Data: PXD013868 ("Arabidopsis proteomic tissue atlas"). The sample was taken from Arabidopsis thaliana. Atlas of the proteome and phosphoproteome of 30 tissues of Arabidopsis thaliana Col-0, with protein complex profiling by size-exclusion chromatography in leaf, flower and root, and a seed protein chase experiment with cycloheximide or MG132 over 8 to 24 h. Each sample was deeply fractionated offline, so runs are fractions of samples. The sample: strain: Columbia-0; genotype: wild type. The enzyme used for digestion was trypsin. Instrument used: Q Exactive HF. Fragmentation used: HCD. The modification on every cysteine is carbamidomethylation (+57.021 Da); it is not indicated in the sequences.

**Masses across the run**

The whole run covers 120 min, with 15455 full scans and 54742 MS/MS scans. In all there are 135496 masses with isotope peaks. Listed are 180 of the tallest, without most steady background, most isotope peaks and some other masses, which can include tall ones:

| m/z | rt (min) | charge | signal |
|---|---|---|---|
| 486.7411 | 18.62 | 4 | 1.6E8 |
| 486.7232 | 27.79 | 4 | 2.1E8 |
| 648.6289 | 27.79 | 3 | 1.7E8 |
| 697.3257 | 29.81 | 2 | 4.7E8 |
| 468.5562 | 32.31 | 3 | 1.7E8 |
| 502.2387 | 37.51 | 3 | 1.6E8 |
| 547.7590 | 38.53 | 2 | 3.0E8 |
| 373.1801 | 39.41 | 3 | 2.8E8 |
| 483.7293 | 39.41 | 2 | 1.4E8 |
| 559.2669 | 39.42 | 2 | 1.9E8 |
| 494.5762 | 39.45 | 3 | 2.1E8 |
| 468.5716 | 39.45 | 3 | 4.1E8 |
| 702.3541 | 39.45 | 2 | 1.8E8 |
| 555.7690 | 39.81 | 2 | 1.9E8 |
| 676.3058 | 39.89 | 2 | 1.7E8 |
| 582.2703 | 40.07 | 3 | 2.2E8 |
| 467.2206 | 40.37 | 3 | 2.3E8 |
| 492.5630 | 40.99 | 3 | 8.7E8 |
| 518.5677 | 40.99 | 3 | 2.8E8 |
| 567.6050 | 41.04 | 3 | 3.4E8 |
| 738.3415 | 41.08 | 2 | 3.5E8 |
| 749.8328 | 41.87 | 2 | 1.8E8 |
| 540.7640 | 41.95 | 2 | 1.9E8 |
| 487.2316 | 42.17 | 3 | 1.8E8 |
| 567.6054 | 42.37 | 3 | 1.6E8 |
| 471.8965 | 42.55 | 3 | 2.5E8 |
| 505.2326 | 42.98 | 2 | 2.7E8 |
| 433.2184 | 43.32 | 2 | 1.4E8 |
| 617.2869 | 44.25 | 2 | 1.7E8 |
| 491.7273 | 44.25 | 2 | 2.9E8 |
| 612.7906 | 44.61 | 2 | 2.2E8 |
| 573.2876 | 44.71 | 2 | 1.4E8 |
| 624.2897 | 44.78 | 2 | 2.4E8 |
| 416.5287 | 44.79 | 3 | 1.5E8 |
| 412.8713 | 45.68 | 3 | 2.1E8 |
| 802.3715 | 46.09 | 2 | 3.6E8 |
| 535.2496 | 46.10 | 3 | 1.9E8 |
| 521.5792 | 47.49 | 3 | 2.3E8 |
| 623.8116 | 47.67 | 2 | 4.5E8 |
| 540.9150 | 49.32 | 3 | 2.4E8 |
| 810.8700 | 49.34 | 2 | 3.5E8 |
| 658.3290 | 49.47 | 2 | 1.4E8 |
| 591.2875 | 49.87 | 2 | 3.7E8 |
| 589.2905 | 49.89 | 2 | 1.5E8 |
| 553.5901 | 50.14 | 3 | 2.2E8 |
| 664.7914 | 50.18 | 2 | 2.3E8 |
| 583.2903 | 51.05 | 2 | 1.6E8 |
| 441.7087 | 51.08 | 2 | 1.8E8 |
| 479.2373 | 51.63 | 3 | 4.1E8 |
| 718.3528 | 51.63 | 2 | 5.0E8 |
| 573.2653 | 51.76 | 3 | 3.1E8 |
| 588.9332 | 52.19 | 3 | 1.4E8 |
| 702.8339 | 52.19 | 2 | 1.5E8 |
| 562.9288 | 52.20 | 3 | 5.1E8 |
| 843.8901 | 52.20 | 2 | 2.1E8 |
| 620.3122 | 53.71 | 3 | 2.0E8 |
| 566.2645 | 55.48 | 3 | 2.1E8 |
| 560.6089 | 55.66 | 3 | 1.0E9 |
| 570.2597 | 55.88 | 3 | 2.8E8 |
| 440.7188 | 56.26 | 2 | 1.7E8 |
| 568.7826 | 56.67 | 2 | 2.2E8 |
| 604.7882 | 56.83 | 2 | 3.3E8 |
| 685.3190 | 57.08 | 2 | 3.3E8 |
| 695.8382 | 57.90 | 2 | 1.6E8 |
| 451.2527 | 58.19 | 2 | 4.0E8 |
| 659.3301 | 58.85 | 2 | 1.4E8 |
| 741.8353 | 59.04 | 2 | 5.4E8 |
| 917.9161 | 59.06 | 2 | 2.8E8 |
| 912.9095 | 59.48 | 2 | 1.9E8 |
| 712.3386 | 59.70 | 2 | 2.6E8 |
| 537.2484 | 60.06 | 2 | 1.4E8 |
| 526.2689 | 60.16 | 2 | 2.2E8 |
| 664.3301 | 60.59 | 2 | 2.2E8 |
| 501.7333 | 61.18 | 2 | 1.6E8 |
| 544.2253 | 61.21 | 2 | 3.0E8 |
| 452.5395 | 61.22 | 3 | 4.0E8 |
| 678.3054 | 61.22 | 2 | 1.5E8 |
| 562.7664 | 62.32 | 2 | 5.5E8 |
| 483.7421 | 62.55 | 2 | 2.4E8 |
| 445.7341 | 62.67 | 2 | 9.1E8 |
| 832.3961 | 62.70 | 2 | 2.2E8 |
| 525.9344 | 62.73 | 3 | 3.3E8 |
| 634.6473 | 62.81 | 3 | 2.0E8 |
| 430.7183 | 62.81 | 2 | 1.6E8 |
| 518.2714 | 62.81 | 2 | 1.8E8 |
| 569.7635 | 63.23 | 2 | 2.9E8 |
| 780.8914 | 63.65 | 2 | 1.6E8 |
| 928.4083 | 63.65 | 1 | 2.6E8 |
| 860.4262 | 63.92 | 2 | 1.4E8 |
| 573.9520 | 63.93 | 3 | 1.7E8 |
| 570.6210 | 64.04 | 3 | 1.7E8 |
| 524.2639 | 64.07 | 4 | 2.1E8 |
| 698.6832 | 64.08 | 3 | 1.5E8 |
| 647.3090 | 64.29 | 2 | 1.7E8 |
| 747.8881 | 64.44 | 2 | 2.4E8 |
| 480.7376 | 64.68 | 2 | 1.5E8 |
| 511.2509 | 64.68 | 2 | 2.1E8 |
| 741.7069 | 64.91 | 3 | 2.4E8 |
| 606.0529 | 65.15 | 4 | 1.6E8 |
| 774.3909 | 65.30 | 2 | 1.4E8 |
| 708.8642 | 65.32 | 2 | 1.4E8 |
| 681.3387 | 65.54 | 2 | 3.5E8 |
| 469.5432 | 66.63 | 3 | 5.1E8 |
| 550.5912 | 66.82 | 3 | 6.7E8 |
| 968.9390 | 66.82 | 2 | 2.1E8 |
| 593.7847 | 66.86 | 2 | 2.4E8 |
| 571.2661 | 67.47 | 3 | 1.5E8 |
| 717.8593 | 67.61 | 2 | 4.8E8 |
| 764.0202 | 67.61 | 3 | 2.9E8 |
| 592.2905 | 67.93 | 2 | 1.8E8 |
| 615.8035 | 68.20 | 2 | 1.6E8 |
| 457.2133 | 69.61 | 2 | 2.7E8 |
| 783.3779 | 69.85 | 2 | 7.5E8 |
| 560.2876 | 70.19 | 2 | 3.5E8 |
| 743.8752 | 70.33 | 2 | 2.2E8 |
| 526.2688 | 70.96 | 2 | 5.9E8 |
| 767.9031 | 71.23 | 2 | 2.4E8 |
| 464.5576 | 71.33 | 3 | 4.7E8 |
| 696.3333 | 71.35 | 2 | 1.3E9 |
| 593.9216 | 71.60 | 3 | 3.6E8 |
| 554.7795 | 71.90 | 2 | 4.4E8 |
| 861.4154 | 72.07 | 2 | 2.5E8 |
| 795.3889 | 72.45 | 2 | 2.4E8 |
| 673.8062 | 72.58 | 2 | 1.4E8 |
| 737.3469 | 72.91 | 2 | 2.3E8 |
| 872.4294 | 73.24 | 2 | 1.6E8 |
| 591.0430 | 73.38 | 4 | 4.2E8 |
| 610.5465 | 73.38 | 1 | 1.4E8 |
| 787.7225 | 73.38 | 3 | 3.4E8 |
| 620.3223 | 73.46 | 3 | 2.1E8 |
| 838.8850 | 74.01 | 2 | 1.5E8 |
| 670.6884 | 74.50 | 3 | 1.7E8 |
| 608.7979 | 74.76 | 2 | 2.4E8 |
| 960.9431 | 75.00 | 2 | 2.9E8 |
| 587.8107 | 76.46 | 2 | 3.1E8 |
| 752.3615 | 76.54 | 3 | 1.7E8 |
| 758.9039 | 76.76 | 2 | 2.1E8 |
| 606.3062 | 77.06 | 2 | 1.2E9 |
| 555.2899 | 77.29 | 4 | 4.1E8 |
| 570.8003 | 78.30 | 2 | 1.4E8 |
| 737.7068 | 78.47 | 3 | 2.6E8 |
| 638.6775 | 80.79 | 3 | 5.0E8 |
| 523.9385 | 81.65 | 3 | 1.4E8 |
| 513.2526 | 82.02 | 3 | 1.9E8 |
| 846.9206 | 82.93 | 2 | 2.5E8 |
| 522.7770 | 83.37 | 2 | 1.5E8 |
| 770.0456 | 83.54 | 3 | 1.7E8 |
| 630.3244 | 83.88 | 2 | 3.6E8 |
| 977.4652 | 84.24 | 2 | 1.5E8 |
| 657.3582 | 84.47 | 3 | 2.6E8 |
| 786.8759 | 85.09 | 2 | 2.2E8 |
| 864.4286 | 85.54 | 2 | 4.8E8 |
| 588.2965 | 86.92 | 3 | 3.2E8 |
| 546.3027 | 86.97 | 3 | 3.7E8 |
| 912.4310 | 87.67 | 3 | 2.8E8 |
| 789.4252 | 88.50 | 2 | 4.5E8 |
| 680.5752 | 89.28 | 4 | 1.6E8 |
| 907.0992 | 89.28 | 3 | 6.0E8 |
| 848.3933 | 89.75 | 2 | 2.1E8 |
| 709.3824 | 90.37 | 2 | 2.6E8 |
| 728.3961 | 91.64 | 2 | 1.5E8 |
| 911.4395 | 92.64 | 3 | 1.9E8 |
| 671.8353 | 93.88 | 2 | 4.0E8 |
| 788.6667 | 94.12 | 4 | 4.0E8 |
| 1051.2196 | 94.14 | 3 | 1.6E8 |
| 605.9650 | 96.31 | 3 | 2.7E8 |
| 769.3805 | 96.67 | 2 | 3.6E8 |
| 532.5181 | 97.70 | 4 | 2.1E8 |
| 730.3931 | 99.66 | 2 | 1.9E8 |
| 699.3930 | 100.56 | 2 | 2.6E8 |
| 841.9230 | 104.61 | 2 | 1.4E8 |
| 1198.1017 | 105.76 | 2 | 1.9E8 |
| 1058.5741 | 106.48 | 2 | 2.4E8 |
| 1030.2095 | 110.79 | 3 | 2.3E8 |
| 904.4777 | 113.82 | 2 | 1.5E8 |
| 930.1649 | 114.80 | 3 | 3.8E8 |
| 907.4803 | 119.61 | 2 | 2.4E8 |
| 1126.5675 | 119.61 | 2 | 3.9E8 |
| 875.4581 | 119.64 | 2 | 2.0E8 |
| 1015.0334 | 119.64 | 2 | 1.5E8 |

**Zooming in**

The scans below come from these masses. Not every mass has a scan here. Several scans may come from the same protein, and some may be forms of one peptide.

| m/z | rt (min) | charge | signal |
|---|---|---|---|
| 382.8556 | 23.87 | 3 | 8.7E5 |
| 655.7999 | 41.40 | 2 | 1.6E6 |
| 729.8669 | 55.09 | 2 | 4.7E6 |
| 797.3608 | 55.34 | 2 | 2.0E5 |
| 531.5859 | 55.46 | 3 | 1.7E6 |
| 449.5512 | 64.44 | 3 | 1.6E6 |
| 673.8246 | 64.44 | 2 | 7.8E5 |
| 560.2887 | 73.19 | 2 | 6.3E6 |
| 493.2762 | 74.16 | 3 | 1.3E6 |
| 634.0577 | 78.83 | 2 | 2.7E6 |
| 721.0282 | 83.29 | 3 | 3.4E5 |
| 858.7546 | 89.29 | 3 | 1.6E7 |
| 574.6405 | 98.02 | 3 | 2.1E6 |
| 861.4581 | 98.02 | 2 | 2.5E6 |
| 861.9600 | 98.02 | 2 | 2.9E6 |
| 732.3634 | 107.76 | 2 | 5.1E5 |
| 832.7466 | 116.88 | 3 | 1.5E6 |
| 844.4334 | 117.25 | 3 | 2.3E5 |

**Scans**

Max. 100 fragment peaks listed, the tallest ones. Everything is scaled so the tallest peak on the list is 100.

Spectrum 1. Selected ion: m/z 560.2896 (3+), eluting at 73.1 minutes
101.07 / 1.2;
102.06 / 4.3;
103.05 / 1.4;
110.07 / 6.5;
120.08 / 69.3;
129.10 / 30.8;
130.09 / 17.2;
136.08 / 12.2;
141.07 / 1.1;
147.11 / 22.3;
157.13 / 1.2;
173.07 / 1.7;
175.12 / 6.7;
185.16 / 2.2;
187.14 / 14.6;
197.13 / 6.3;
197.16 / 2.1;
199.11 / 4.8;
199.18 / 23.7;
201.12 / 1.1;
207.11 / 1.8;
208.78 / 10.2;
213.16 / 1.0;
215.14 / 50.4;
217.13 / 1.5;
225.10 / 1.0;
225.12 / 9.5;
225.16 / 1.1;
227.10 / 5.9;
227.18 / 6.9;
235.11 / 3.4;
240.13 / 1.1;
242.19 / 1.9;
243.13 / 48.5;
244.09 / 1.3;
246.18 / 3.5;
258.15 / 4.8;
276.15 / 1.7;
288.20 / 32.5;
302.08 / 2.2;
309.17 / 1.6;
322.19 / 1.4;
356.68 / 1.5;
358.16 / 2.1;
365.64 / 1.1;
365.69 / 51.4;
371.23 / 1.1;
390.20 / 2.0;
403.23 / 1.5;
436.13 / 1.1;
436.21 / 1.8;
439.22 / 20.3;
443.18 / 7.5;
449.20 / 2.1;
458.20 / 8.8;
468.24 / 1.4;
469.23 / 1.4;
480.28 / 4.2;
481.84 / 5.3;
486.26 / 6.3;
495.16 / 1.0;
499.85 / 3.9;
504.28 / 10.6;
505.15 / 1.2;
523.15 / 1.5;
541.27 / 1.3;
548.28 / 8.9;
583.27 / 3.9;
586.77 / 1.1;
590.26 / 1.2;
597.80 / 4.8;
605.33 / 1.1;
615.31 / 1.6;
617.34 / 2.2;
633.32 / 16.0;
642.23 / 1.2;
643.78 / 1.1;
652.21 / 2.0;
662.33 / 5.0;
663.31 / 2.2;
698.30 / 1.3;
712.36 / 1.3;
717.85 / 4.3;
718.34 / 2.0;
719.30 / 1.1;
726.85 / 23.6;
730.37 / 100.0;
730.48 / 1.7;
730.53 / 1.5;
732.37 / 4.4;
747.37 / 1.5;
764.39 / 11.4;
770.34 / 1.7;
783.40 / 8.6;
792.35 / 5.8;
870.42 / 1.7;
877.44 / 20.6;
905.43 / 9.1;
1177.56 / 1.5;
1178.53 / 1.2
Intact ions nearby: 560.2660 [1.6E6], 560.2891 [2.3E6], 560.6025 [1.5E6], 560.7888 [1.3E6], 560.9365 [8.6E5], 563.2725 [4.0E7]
Potential peptides:
1) LLEELNRLDGSYEK (prob. 90%)
Matched peaks: imm. E (102.06), y1-18 (129.10), y1-17 (130.09), imm. Y (136.08), y1 (147.11), a2 (199.18), b2 (227.18), y2-18 (258.15), y2 (276.15), y3 (439.22), y9^2 (541.27), y5 (583.27), y10^2 (597.80), y11^2 (662.33), y6 (698.30), y12-18^2 (717.85), y12-17^2 (718.34), y12^2 (726.85), y13^2 (783.40)

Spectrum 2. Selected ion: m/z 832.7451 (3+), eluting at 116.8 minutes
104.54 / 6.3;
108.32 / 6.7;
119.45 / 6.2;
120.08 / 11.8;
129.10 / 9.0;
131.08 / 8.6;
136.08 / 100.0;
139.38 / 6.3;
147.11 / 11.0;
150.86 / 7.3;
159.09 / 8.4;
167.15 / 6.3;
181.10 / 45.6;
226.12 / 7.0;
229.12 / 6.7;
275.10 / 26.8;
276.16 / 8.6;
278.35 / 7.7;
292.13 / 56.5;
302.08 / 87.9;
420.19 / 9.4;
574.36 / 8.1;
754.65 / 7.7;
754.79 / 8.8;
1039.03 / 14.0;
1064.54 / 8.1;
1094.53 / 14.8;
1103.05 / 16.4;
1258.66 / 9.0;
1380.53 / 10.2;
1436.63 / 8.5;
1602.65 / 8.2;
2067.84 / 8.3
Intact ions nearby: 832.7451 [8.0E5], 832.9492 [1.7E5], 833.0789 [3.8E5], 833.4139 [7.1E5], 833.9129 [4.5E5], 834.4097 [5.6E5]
Potential peptides:
1) YQQSTESSVVEWANEALKGLEK (prob. 90%)
Matched peaks: y1-18 (129.10), imm. Y (136.08), y1 (147.11), imm. W (159.09), int VE (229.12), b2-17 (275.10), y2 (276.16), b2 (292.13), b3 (420.19), y5 (574.36), y19^2 (1039.03), y20-17^2 (1094.53), y20^2 (1103.05), y11 (1258.66)

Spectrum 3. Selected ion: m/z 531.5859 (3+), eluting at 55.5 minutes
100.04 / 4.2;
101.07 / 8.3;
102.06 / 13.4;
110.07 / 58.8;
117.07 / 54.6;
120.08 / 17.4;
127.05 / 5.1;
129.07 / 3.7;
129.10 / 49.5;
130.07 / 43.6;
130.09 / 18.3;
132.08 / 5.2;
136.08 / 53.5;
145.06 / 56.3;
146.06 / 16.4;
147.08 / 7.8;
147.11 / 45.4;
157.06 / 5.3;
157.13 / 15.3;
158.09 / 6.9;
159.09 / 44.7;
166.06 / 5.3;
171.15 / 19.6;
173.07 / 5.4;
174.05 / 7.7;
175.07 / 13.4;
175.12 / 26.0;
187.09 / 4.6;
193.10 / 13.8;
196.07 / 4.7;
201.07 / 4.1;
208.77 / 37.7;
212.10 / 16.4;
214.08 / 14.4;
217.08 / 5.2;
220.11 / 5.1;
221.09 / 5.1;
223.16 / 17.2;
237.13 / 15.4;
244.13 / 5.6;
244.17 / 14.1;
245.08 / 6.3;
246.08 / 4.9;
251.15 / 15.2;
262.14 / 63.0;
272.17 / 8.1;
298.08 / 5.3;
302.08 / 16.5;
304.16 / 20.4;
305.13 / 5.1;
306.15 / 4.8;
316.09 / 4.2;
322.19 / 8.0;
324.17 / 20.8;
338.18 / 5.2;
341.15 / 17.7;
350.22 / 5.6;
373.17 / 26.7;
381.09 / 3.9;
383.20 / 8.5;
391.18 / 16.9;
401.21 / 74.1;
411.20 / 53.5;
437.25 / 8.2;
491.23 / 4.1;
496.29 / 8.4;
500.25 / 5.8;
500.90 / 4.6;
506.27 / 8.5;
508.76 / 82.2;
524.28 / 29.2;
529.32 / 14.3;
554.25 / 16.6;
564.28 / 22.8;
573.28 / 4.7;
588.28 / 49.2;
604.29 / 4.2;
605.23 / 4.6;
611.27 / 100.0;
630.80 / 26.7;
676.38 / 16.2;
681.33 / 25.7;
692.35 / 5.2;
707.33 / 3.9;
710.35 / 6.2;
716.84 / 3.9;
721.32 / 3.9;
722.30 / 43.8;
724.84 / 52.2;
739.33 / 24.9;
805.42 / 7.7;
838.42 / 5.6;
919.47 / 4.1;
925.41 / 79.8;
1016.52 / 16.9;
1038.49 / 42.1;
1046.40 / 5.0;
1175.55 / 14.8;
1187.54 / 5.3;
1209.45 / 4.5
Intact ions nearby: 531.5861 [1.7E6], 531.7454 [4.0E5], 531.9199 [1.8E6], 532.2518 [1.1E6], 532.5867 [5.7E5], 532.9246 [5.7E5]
Potential peptides:
1) GSSSVHIWQGYEDK (prob. 90%)
Matched peaks: imm. Q (101.07), imm. E (102.06), imm. H (110.07), a2 (117.07), b2-18 (127.05), y1-18 (129.10), y1-17 (130.09), imm. Y (136.08), b2 (145.06), int SS-28 (147.08), y1 (147.11), int SS-18 (157.06), imm. W (159.09), int SS (175.07), y3-18^2 (187.09), int GY-28 (193.10), b3-18 (214.08), int ED-28 (217.08), int GY (221.09), int HI-28 (223.16), int VH (237.13), y2-18 (244.13), int ED (245.08), int HI (251.15), y2 (262.14), int SVH-18 (306.15), int SVH (324.17), y3-18 (373.17), y3 (391.18), int SSVH (411.20), y4 (554.25), y9^2 (588.28), y5 (611.27), y11^2 (681.33), y6-18 (721.32), y6-17 (722.30), y12^2 (724.84), y6 (739.33), y7 (925.41), y8 (1038.49), y9 (1175.55)

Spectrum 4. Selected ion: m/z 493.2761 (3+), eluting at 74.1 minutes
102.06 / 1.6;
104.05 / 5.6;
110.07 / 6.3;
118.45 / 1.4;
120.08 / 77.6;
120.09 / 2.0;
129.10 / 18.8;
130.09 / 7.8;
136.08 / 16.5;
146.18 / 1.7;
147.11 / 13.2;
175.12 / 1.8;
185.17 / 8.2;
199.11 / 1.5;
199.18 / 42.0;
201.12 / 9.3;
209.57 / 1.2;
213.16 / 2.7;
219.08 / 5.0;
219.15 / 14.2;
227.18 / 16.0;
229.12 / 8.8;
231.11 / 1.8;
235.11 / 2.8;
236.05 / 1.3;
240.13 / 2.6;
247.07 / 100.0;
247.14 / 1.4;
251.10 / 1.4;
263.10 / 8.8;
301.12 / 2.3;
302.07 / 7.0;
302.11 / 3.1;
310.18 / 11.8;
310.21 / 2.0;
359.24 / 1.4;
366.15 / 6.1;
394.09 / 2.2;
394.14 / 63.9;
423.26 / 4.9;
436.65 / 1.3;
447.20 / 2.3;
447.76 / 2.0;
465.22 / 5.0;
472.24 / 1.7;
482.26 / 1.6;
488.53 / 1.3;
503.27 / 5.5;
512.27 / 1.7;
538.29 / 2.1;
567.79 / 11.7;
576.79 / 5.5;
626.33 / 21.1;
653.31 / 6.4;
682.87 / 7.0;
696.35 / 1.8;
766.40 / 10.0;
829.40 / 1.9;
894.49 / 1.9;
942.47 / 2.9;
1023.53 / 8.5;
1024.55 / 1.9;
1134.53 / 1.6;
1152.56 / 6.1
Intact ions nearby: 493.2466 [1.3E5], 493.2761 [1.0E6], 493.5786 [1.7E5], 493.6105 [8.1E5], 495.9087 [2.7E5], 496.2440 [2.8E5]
Potential peptides:
1) LLVEEKLDDIYK (prob. 99%)
Matched peaks: imm. E (102.06), y1-18 (129.10), y1-17 (130.09), imm. Y (136.08), y1 (147.11), a2 (199.18), b2 (227.18), y2 (310.18), y3 (423.26), y7^2 (447.76), int KLDD (472.24), y8-18^2 (503.27), y8^2 (512.27), y4 (538.29), y9-18^2 (567.79), y9^2 (576.79), y10^2 (626.33), y5 (653.31), y11^2 (682.87), y6 (766.40), y7 (894.49), y8 (1023.53), y9 (1152.56)

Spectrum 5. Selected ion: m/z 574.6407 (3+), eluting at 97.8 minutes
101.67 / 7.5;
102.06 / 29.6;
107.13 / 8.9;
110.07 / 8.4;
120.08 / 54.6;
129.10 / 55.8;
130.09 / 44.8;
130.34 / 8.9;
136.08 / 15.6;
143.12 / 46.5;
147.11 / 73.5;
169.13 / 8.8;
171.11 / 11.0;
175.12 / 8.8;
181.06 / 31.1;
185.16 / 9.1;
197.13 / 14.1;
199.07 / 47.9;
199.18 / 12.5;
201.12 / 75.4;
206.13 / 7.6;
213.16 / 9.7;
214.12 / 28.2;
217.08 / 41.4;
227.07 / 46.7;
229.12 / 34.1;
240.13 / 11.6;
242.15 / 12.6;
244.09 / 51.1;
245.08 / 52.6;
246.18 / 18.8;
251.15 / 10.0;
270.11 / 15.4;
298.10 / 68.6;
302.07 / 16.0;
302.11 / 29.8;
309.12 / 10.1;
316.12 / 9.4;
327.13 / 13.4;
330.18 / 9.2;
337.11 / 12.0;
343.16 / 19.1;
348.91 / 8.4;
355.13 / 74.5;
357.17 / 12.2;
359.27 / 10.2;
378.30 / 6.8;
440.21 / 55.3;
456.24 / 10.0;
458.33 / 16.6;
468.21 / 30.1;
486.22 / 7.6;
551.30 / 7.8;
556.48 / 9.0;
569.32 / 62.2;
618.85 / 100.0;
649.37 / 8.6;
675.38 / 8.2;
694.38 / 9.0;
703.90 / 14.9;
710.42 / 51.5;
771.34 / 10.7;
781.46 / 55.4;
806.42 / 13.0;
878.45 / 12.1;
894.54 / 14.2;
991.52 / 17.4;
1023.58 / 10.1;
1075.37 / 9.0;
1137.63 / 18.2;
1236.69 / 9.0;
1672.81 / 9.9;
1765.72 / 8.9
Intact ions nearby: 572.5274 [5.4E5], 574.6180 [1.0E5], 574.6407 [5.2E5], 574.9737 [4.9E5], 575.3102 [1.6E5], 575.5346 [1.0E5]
Potential peptides:
1) EDAGIVNELAHDVLVK (prob. 99%)
Matched peaks: a1 (102.06), imm. H (110.07), y1-18 (129.10), y1-17 (130.09), int GI-28 (143.12), y1 (147.11), int GI (171.11), int IV-28 (185.16), int IV (213.16), int VN (214.12), a2 (217.08), b2-18 (227.07), int AGI (242.15), int NE (244.09), b2 (245.08), y2 (246.18), b3-18 (298.10), b3 (316.12), int VNE (343.16), b4-18 (355.13), int NEL (357.17), y3 (359.27), y4 (458.33), b5-18 (468.21), b5 (486.22), y10^2 (569.32), y11^2 (618.85), y13^2 (703.90), y6 (710.42), y7 (781.46), y8 (894.54), y9 (1023.58), y10 (1137.63), y11 (1236.69)

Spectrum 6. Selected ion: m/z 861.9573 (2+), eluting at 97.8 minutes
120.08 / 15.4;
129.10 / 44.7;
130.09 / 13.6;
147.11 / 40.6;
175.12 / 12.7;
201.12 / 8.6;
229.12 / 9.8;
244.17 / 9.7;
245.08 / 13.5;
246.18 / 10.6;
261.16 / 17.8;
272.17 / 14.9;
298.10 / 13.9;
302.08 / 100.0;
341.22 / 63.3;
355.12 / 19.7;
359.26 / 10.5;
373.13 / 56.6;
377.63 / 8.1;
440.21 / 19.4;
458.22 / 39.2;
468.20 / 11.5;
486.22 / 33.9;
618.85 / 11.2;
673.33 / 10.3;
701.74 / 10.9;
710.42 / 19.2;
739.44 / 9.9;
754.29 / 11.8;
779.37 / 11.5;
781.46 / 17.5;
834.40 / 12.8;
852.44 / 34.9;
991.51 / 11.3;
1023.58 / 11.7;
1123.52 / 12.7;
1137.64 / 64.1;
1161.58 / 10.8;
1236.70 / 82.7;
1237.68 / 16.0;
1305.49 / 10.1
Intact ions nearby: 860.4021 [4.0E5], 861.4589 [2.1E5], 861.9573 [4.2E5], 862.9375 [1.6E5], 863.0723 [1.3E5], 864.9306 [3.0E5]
Potential peptides:
1) EDAGIVNELAHDVLVK picked at isotope +1 (prob. 99%)
Matched peaks: y1-18 (129.10), y1-17 (130.09), y1 (147.11), b2 (245.08), y2 (246.18), b3-18 (298.10), int AGIV (341.22), b4-18 (355.12), y3 (359.26), b4 (373.13), a5 (458.22), b5-18 (468.20), b5 (486.22), y11^2 (618.85), b13-18^2 (673.33), y6 (710.42), y14^2 (739.44), y7 (781.46), parent-18^2 (852.44), y9 (1023.58), y10 (1137.64), y11 (1236.70)

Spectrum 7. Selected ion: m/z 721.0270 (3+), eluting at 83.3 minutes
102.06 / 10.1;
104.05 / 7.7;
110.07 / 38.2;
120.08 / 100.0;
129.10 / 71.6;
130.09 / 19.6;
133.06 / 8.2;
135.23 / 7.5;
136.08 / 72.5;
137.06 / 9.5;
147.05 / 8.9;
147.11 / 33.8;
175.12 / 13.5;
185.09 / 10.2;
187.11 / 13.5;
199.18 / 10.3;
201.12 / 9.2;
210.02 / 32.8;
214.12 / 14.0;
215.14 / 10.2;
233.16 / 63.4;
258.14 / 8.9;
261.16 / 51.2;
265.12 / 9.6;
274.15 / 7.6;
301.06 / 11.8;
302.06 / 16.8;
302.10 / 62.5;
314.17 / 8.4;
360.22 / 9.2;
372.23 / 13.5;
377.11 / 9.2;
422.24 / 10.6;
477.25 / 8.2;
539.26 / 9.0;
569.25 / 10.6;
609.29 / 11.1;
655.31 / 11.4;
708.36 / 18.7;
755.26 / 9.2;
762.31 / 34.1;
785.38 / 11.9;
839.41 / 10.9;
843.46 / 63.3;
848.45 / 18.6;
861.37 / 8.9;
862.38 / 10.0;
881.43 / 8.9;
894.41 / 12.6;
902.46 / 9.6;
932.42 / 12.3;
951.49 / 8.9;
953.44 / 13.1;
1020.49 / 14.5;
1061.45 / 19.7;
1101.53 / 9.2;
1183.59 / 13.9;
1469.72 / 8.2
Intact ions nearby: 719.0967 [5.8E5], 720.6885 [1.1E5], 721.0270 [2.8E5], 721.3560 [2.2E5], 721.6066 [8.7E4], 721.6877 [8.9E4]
Potential peptides: not identified
A peptide near this m/z would explain some peaks: HGTYTSDVAEFNMVMETTK (3+, m/z 720.99): y1 (147.11), y5 (609.29), y6 (708.36), b8 (861.37), y8 (953.44), b10 (1061.45)

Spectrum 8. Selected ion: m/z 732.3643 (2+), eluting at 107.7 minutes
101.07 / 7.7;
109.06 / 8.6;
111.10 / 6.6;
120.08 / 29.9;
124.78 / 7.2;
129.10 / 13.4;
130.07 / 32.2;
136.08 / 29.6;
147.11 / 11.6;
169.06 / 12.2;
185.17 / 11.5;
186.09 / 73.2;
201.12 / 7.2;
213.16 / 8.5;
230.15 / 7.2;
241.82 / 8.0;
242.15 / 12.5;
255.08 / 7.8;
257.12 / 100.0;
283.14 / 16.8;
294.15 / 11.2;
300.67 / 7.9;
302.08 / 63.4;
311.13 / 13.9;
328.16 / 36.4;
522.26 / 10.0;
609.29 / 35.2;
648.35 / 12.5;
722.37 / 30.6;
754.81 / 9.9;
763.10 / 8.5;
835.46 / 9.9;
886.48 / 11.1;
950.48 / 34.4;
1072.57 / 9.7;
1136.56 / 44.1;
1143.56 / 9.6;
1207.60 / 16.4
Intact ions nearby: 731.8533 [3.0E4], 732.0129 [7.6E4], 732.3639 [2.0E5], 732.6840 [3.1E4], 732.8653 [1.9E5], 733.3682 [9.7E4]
Potential peptides:
1) ANAAWDILSDLM(ox)K (prob. 99%)
Matched peaks: y1-18 (129.10), y1 (147.11), b2-17 (169.06), b2 (186.09), int LS (201.12), b3 (257.12), y2 (294.15), b4-17 (311.13), b4 (328.16), y4 (522.26), y5 (609.29), y6 (722.37), y7 (835.46), y8 (950.48), y9-64 (1072.57), y9 (1136.56), y10 (1207.60)

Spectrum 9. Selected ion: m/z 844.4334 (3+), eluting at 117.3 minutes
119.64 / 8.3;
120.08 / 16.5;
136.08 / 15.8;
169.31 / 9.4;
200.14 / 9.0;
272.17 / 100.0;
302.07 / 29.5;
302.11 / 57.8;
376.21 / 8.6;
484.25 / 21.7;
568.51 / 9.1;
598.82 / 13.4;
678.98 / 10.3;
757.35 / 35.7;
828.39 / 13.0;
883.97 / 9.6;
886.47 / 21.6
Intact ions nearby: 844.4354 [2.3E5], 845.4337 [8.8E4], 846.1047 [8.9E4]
Potential peptides:
1) REESLSLALQSVIEFAGSEPDPR picked at isotope +1 (prob. 60%)
2) anything else (prob. 40%)
Matched peaks: imm. F (120.08), y2 (272.17), y4 (484.25), b11-18^2 (598.82), y7 (757.35), y8 (828.39), b8 (886.47)

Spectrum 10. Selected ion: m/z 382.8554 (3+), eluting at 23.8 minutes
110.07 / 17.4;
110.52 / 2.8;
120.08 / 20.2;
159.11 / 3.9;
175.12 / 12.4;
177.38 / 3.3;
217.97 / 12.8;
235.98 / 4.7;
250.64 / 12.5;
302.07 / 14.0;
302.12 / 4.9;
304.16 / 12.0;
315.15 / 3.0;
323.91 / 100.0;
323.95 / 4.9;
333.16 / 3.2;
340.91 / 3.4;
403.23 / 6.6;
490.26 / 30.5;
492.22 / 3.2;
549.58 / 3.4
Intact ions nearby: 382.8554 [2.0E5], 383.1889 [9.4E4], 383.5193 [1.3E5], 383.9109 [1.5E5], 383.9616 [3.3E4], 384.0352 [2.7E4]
Potential peptides:
1) HKDFESVER (prob. 98%)
Matched peaks: imm. H (110.07), imm. F (120.08), y1 (175.12), y2 (304.16), y3 (403.23), y4 (490.26)

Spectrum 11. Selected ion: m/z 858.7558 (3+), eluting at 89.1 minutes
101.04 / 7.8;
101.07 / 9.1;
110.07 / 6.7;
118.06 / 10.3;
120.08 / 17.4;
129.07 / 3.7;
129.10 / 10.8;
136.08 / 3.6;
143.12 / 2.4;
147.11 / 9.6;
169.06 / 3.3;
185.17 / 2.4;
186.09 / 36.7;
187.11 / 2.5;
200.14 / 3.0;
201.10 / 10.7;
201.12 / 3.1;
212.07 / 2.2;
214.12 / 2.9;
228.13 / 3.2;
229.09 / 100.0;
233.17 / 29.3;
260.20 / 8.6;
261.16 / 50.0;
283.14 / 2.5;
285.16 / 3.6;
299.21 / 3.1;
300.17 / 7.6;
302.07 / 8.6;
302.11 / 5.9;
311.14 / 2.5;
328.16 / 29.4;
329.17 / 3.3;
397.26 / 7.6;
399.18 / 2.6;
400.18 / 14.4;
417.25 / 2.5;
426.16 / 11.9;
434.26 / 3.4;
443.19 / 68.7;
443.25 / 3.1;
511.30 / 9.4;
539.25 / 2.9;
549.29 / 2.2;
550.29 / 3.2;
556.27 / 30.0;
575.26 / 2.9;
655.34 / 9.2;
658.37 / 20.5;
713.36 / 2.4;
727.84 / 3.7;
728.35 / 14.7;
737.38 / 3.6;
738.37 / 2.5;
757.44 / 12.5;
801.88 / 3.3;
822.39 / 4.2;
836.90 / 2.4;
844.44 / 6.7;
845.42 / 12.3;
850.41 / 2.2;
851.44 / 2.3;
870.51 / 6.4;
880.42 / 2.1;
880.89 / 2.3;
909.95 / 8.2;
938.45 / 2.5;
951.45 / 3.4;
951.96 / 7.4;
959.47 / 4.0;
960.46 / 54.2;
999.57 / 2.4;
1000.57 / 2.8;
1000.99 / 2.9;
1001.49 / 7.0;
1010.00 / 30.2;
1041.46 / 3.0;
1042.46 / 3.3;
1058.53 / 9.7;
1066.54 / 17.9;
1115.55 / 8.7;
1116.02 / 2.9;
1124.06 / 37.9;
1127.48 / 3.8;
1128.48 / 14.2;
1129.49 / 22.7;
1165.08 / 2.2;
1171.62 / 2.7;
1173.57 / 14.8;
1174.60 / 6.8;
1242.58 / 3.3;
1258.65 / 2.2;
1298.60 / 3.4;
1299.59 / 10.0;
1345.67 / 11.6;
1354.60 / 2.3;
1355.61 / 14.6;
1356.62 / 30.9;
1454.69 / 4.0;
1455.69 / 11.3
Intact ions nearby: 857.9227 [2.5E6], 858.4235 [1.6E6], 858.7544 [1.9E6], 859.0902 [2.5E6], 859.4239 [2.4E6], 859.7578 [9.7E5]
Potential peptides:
1) (carb)-GQVDLVTETDKGCEELVFNHLK (prob. 75%)
2) anything else (prob. 25%)
Matched peaks: b1 (101.04), imm. Q (101.07), imm. H (110.07), imm. F (120.08), y1-18 (129.10), y1 (147.11), int QV-28 (200.14), a2 (201.10), int VT (201.12), b2-17 (212.07), int QV (228.13), b2 (229.09), y2 (260.20), a3 (300.17), b3-17 (311.14), b3 (328.16), y3 (397.26), int FNH (399.18), b4-17 (426.16), b4 (443.19), int LVTE (443.25), y4 (511.30), b5-17 (539.25), b5 (556.27), b6 (655.34), y5 (658.37), y12^2 (737.38), b7-18 (738.37), y6 (757.44), y14-17^2 (836.90), y14^2 (845.42), y7 (870.51), y15^2 (909.95), y16-18^2 (951.45), y16-17^2 (951.96), y16^2 (960.46), y8 (999.57), y8 isotope (1000.57), y17-18^2 (1000.99), y17-17^2 (1001.49), y17^2 (1010.00), y18^2 (1066.54), y19-17^2 (1115.55), y19^2 (1124.06), y20-17^2 (1165.08), y20^2 (1173.57), y11 (1345.67)

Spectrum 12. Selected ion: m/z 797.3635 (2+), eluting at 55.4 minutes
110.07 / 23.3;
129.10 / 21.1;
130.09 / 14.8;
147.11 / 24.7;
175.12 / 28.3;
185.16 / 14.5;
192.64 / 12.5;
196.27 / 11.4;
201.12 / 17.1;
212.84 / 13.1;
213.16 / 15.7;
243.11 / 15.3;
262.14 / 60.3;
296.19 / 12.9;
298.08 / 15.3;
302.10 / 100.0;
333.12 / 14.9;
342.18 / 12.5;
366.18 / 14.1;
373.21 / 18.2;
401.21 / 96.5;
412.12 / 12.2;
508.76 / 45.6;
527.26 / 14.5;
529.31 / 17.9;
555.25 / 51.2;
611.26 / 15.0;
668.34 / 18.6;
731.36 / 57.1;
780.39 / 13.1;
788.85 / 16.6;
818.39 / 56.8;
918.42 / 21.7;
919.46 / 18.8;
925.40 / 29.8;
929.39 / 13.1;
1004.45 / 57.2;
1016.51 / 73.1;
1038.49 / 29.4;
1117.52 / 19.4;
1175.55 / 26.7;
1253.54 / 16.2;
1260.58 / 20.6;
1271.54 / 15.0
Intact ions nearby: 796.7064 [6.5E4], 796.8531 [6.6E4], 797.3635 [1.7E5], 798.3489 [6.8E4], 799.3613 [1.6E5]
Potential peptides:
1) GSSSVHIWQGYEDK picked at isotope +1 (prob. 85%)
2) anything else (prob. 15%)
Matched peaks: imm. H (110.07), y1-18 (129.10), y1-17 (130.09), y1 (147.11), y2 (262.14), a6 (527.26), b6 (555.25), b7 (668.34), y7 (925.40), y8 (1038.49), y9 (1175.55)

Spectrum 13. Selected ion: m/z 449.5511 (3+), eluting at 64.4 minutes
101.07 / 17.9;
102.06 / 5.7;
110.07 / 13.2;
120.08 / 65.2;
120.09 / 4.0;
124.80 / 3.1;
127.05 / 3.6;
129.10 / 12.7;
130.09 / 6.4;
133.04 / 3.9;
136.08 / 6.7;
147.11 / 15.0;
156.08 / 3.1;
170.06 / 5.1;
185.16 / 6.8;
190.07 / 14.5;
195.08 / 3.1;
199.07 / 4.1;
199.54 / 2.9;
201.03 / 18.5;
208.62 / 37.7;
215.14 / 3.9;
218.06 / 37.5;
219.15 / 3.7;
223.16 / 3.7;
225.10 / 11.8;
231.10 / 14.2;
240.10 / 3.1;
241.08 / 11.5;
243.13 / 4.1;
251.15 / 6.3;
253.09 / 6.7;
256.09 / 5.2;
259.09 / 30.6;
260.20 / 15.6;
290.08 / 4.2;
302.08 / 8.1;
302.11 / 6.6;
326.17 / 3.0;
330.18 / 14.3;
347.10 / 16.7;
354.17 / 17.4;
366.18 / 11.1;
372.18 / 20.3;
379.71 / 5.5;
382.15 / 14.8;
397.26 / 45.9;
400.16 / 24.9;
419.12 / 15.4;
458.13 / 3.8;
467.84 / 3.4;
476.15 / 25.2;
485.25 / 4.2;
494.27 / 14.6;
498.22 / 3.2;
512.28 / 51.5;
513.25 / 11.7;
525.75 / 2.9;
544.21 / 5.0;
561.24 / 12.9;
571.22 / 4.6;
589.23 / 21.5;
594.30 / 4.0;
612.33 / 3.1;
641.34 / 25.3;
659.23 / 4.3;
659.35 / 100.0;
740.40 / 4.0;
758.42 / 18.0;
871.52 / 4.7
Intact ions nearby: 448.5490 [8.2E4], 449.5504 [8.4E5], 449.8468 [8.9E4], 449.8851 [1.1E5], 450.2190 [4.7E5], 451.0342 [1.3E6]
Potential peptides:
1) GCEELVFN(deam)HLK (prob. 99%)
Matched peaks: imm. E (102.06), imm. H (110.07), imm. F (120.08), y1-18 (129.10), y1-17 (130.09), imm. C(cam) (133.04), y1 (147.11), a2 (190.07), int EL-28 (215.14), b2 (218.06), int N(deam)H-28 (225.10), int EE-28 (231.10), int EE-18 (241.08), int EL (243.13), int HL (251.15), int N(deam)H (253.09), int EE (259.09), y2 (260.20), int CE (290.08), y5^2 (330.18), b3 (347.10), int EEL-18 (354.17), int N(deam)HL (366.18), int EEL (372.18), y6^2 (379.71), y3 (397.26), int FN(deam)H (400.16), int CEE (419.12), b4-18 (458.13), b4 (476.15), y4-18 (494.27), y4 (512.28), int FN(deam)HL (513.25), a5 (561.24), b5-18 (571.22), b5 (589.23), y5 (659.35), y6 (758.42)

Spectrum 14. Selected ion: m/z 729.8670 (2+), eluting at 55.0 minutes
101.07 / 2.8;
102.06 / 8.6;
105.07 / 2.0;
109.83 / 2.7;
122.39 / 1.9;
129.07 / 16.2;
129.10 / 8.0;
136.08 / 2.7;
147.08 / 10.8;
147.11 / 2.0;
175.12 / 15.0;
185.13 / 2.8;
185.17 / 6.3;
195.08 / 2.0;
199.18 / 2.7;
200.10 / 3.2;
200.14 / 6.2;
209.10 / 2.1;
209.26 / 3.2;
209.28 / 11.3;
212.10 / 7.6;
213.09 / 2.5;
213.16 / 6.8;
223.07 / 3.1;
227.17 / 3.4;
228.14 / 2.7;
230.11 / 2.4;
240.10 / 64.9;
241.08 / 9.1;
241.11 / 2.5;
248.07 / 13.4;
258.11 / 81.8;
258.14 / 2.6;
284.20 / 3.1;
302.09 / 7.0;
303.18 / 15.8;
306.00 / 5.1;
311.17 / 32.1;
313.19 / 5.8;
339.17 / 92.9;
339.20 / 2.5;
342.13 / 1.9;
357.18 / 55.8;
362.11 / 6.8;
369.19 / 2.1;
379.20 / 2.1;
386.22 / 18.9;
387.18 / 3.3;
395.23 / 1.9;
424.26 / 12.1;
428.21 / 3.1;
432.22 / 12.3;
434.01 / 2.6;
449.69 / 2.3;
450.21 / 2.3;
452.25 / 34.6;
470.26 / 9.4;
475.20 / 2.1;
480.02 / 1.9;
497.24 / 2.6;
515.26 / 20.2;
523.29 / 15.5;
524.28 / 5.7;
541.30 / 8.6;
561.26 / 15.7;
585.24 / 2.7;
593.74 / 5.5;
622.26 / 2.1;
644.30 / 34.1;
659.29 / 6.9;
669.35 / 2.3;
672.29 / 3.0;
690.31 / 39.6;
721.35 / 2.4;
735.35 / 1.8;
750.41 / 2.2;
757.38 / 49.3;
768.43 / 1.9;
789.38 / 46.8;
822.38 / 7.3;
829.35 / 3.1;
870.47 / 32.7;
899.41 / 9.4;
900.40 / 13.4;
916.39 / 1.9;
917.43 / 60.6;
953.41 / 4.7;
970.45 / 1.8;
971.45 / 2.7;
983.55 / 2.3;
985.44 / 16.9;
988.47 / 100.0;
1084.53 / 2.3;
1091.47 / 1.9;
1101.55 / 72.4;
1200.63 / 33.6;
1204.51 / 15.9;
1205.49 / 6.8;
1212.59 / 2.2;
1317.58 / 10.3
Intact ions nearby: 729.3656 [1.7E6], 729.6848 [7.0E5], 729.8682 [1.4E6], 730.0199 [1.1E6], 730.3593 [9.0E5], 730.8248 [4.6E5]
Potential peptides:
1) EQVLAQVEEEQR picked at isotope +1 (prob. 99%)
Matched peaks: imm. Q (101.07), a1 (102.06), y1 (175.12), int LA (185.13), int VL-28 (185.17), int AQ (200.10), int QV-28 (200.14), int VL (213.16), int QV (228.14), a2 (230.11), b2-18 (240.10), b2-17 (241.08), b2 (258.11), int VLA (284.20), y2 (303.18), int LAQ (313.19), b3-18 (339.17), b3 (357.18), int AQVE (428.21), y3 (432.22), b4-18 (452.25), b4 (470.26), b5-18 (523.29), b5 (541.30), y4 (561.26), b6 (669.35), y5-18 (672.29), y5 (690.31), b7-18 (750.41), b7 (768.43), y6 (789.38), y7-17 (900.40), y7 (917.43), y8 (988.47), y9-17 (1084.53), y9 (1101.55), y10 (1200.63)

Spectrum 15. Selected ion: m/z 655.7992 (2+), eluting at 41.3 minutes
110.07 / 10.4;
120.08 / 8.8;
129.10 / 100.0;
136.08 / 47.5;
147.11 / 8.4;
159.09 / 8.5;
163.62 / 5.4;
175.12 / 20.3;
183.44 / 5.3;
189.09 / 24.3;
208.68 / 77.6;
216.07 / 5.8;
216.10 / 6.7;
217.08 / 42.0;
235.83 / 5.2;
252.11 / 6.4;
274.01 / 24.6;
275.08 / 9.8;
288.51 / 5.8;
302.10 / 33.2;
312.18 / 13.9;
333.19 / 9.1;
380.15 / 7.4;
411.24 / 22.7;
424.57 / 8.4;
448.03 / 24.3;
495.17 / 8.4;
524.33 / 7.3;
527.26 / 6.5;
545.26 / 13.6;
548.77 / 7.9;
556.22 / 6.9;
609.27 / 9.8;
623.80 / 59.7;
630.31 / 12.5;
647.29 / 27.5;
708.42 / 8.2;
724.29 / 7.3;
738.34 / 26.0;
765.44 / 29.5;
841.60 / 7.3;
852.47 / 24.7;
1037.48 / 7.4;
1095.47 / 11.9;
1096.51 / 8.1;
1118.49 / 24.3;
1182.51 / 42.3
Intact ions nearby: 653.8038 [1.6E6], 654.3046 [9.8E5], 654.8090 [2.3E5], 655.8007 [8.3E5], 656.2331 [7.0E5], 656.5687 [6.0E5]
Potential peptides:
1) KSEEIDEM(ox)WK (prob. 90%)
Matched peaks: y1-18 (129.10), y1 (147.11), imm. W (159.09), y2 (333.19), y4 (609.27), parent-64^2 (623.80), parent-17^2 (647.29), y5 (724.29), y8 (1095.47), y9-64 (1118.49), y9 (1182.51)

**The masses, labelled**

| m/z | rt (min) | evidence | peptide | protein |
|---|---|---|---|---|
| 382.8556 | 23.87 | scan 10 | HKDFESVER | At3g61520 (or a close relative) |
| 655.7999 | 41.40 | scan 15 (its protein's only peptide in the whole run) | KSEEIDEM(ox)WK | IWS1 (rests on one peptide) |
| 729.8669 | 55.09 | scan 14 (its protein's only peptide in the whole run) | EQVLAQVEEEQR picked at isotope +1 | PIR1 (rests on one peptide) |
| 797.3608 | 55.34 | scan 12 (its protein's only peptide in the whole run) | GSSSVHIWQGYEDK picked at isotope +1 | Alpha/beta-Hydrolases superfamily protein (F4J341) (rests on one peptide) |
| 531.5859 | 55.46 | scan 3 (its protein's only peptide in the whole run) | GSSSVHIWQGYEDK | Alpha/beta-Hydrolases superfamily protein (F4J341) (rests on one peptide) |
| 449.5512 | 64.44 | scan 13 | GCEELVFN(deam)HLK | VTC4 |
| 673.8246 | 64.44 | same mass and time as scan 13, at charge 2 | GCEELVFN(deam)HLK | VTC4 |
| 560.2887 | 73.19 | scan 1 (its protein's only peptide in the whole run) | LLEELNRLDGSYEK | PIR1 (rests on one peptide) |
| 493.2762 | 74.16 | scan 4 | LLVEEKLDDIYK | Ribosome 60S biogenesis amino-terminal protein (F4JVU5) |
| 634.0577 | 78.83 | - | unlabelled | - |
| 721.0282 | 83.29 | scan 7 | unlabelled | - |
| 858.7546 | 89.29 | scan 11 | (carb)-GQVDLVTETDKGCEELVFNHLK (uncertain) | VTC4, if the peptide is right |
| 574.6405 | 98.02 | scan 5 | EDAGIVNELAHDVLVK | Ribosome 60S biogenesis amino-terminal protein (F4JVU5) |
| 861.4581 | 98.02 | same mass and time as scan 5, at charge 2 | EDAGIVNELAHDVLVK | Ribosome 60S biogenesis amino-terminal protein (F4JVU5) |
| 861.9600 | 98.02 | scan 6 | EDAGIVNELAHDVLVK picked at isotope +1 | Ribosome 60S biogenesis amino-terminal protein (F4JVU5) |
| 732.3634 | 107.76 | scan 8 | ANAAWDILSDLM(ox)K | At3g61520 |
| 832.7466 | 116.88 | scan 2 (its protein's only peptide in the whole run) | YQQSTESSVVEWANEALKGLEK | At4g13360 (rests on one peptide) |
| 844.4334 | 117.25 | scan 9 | REESLSLALQSVIEFAGSEPDPR picked at isotope +1 (uncertain) | At3g61520 (or a close relative), if the peptide is right |

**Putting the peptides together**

- Scans 1 and 14: 2 peptides of RING/U-box superfamily protein (PIR1, Q8L7B1). These scans cover residues 578-589 and 663-676 of its 738 residues.
- Scans 4, 5 and 6: 2 peptides of Ribosome 60S biogenesis amino-terminal protein (EMB2788, F4JVU5). These scans cover residues 135-146 and 292-307 of its 2574 residues.
- Scans 8 and 10: 2 peptides of Pentatricopeptide repeat-containing protein At3g61520, mitochondrial (At3g61520, Q9M316). These scans cover residues 275-287 and 594-602 of its 766 residues. 1 of the peptides could also come from a close relative. Scan 9 may belong here too.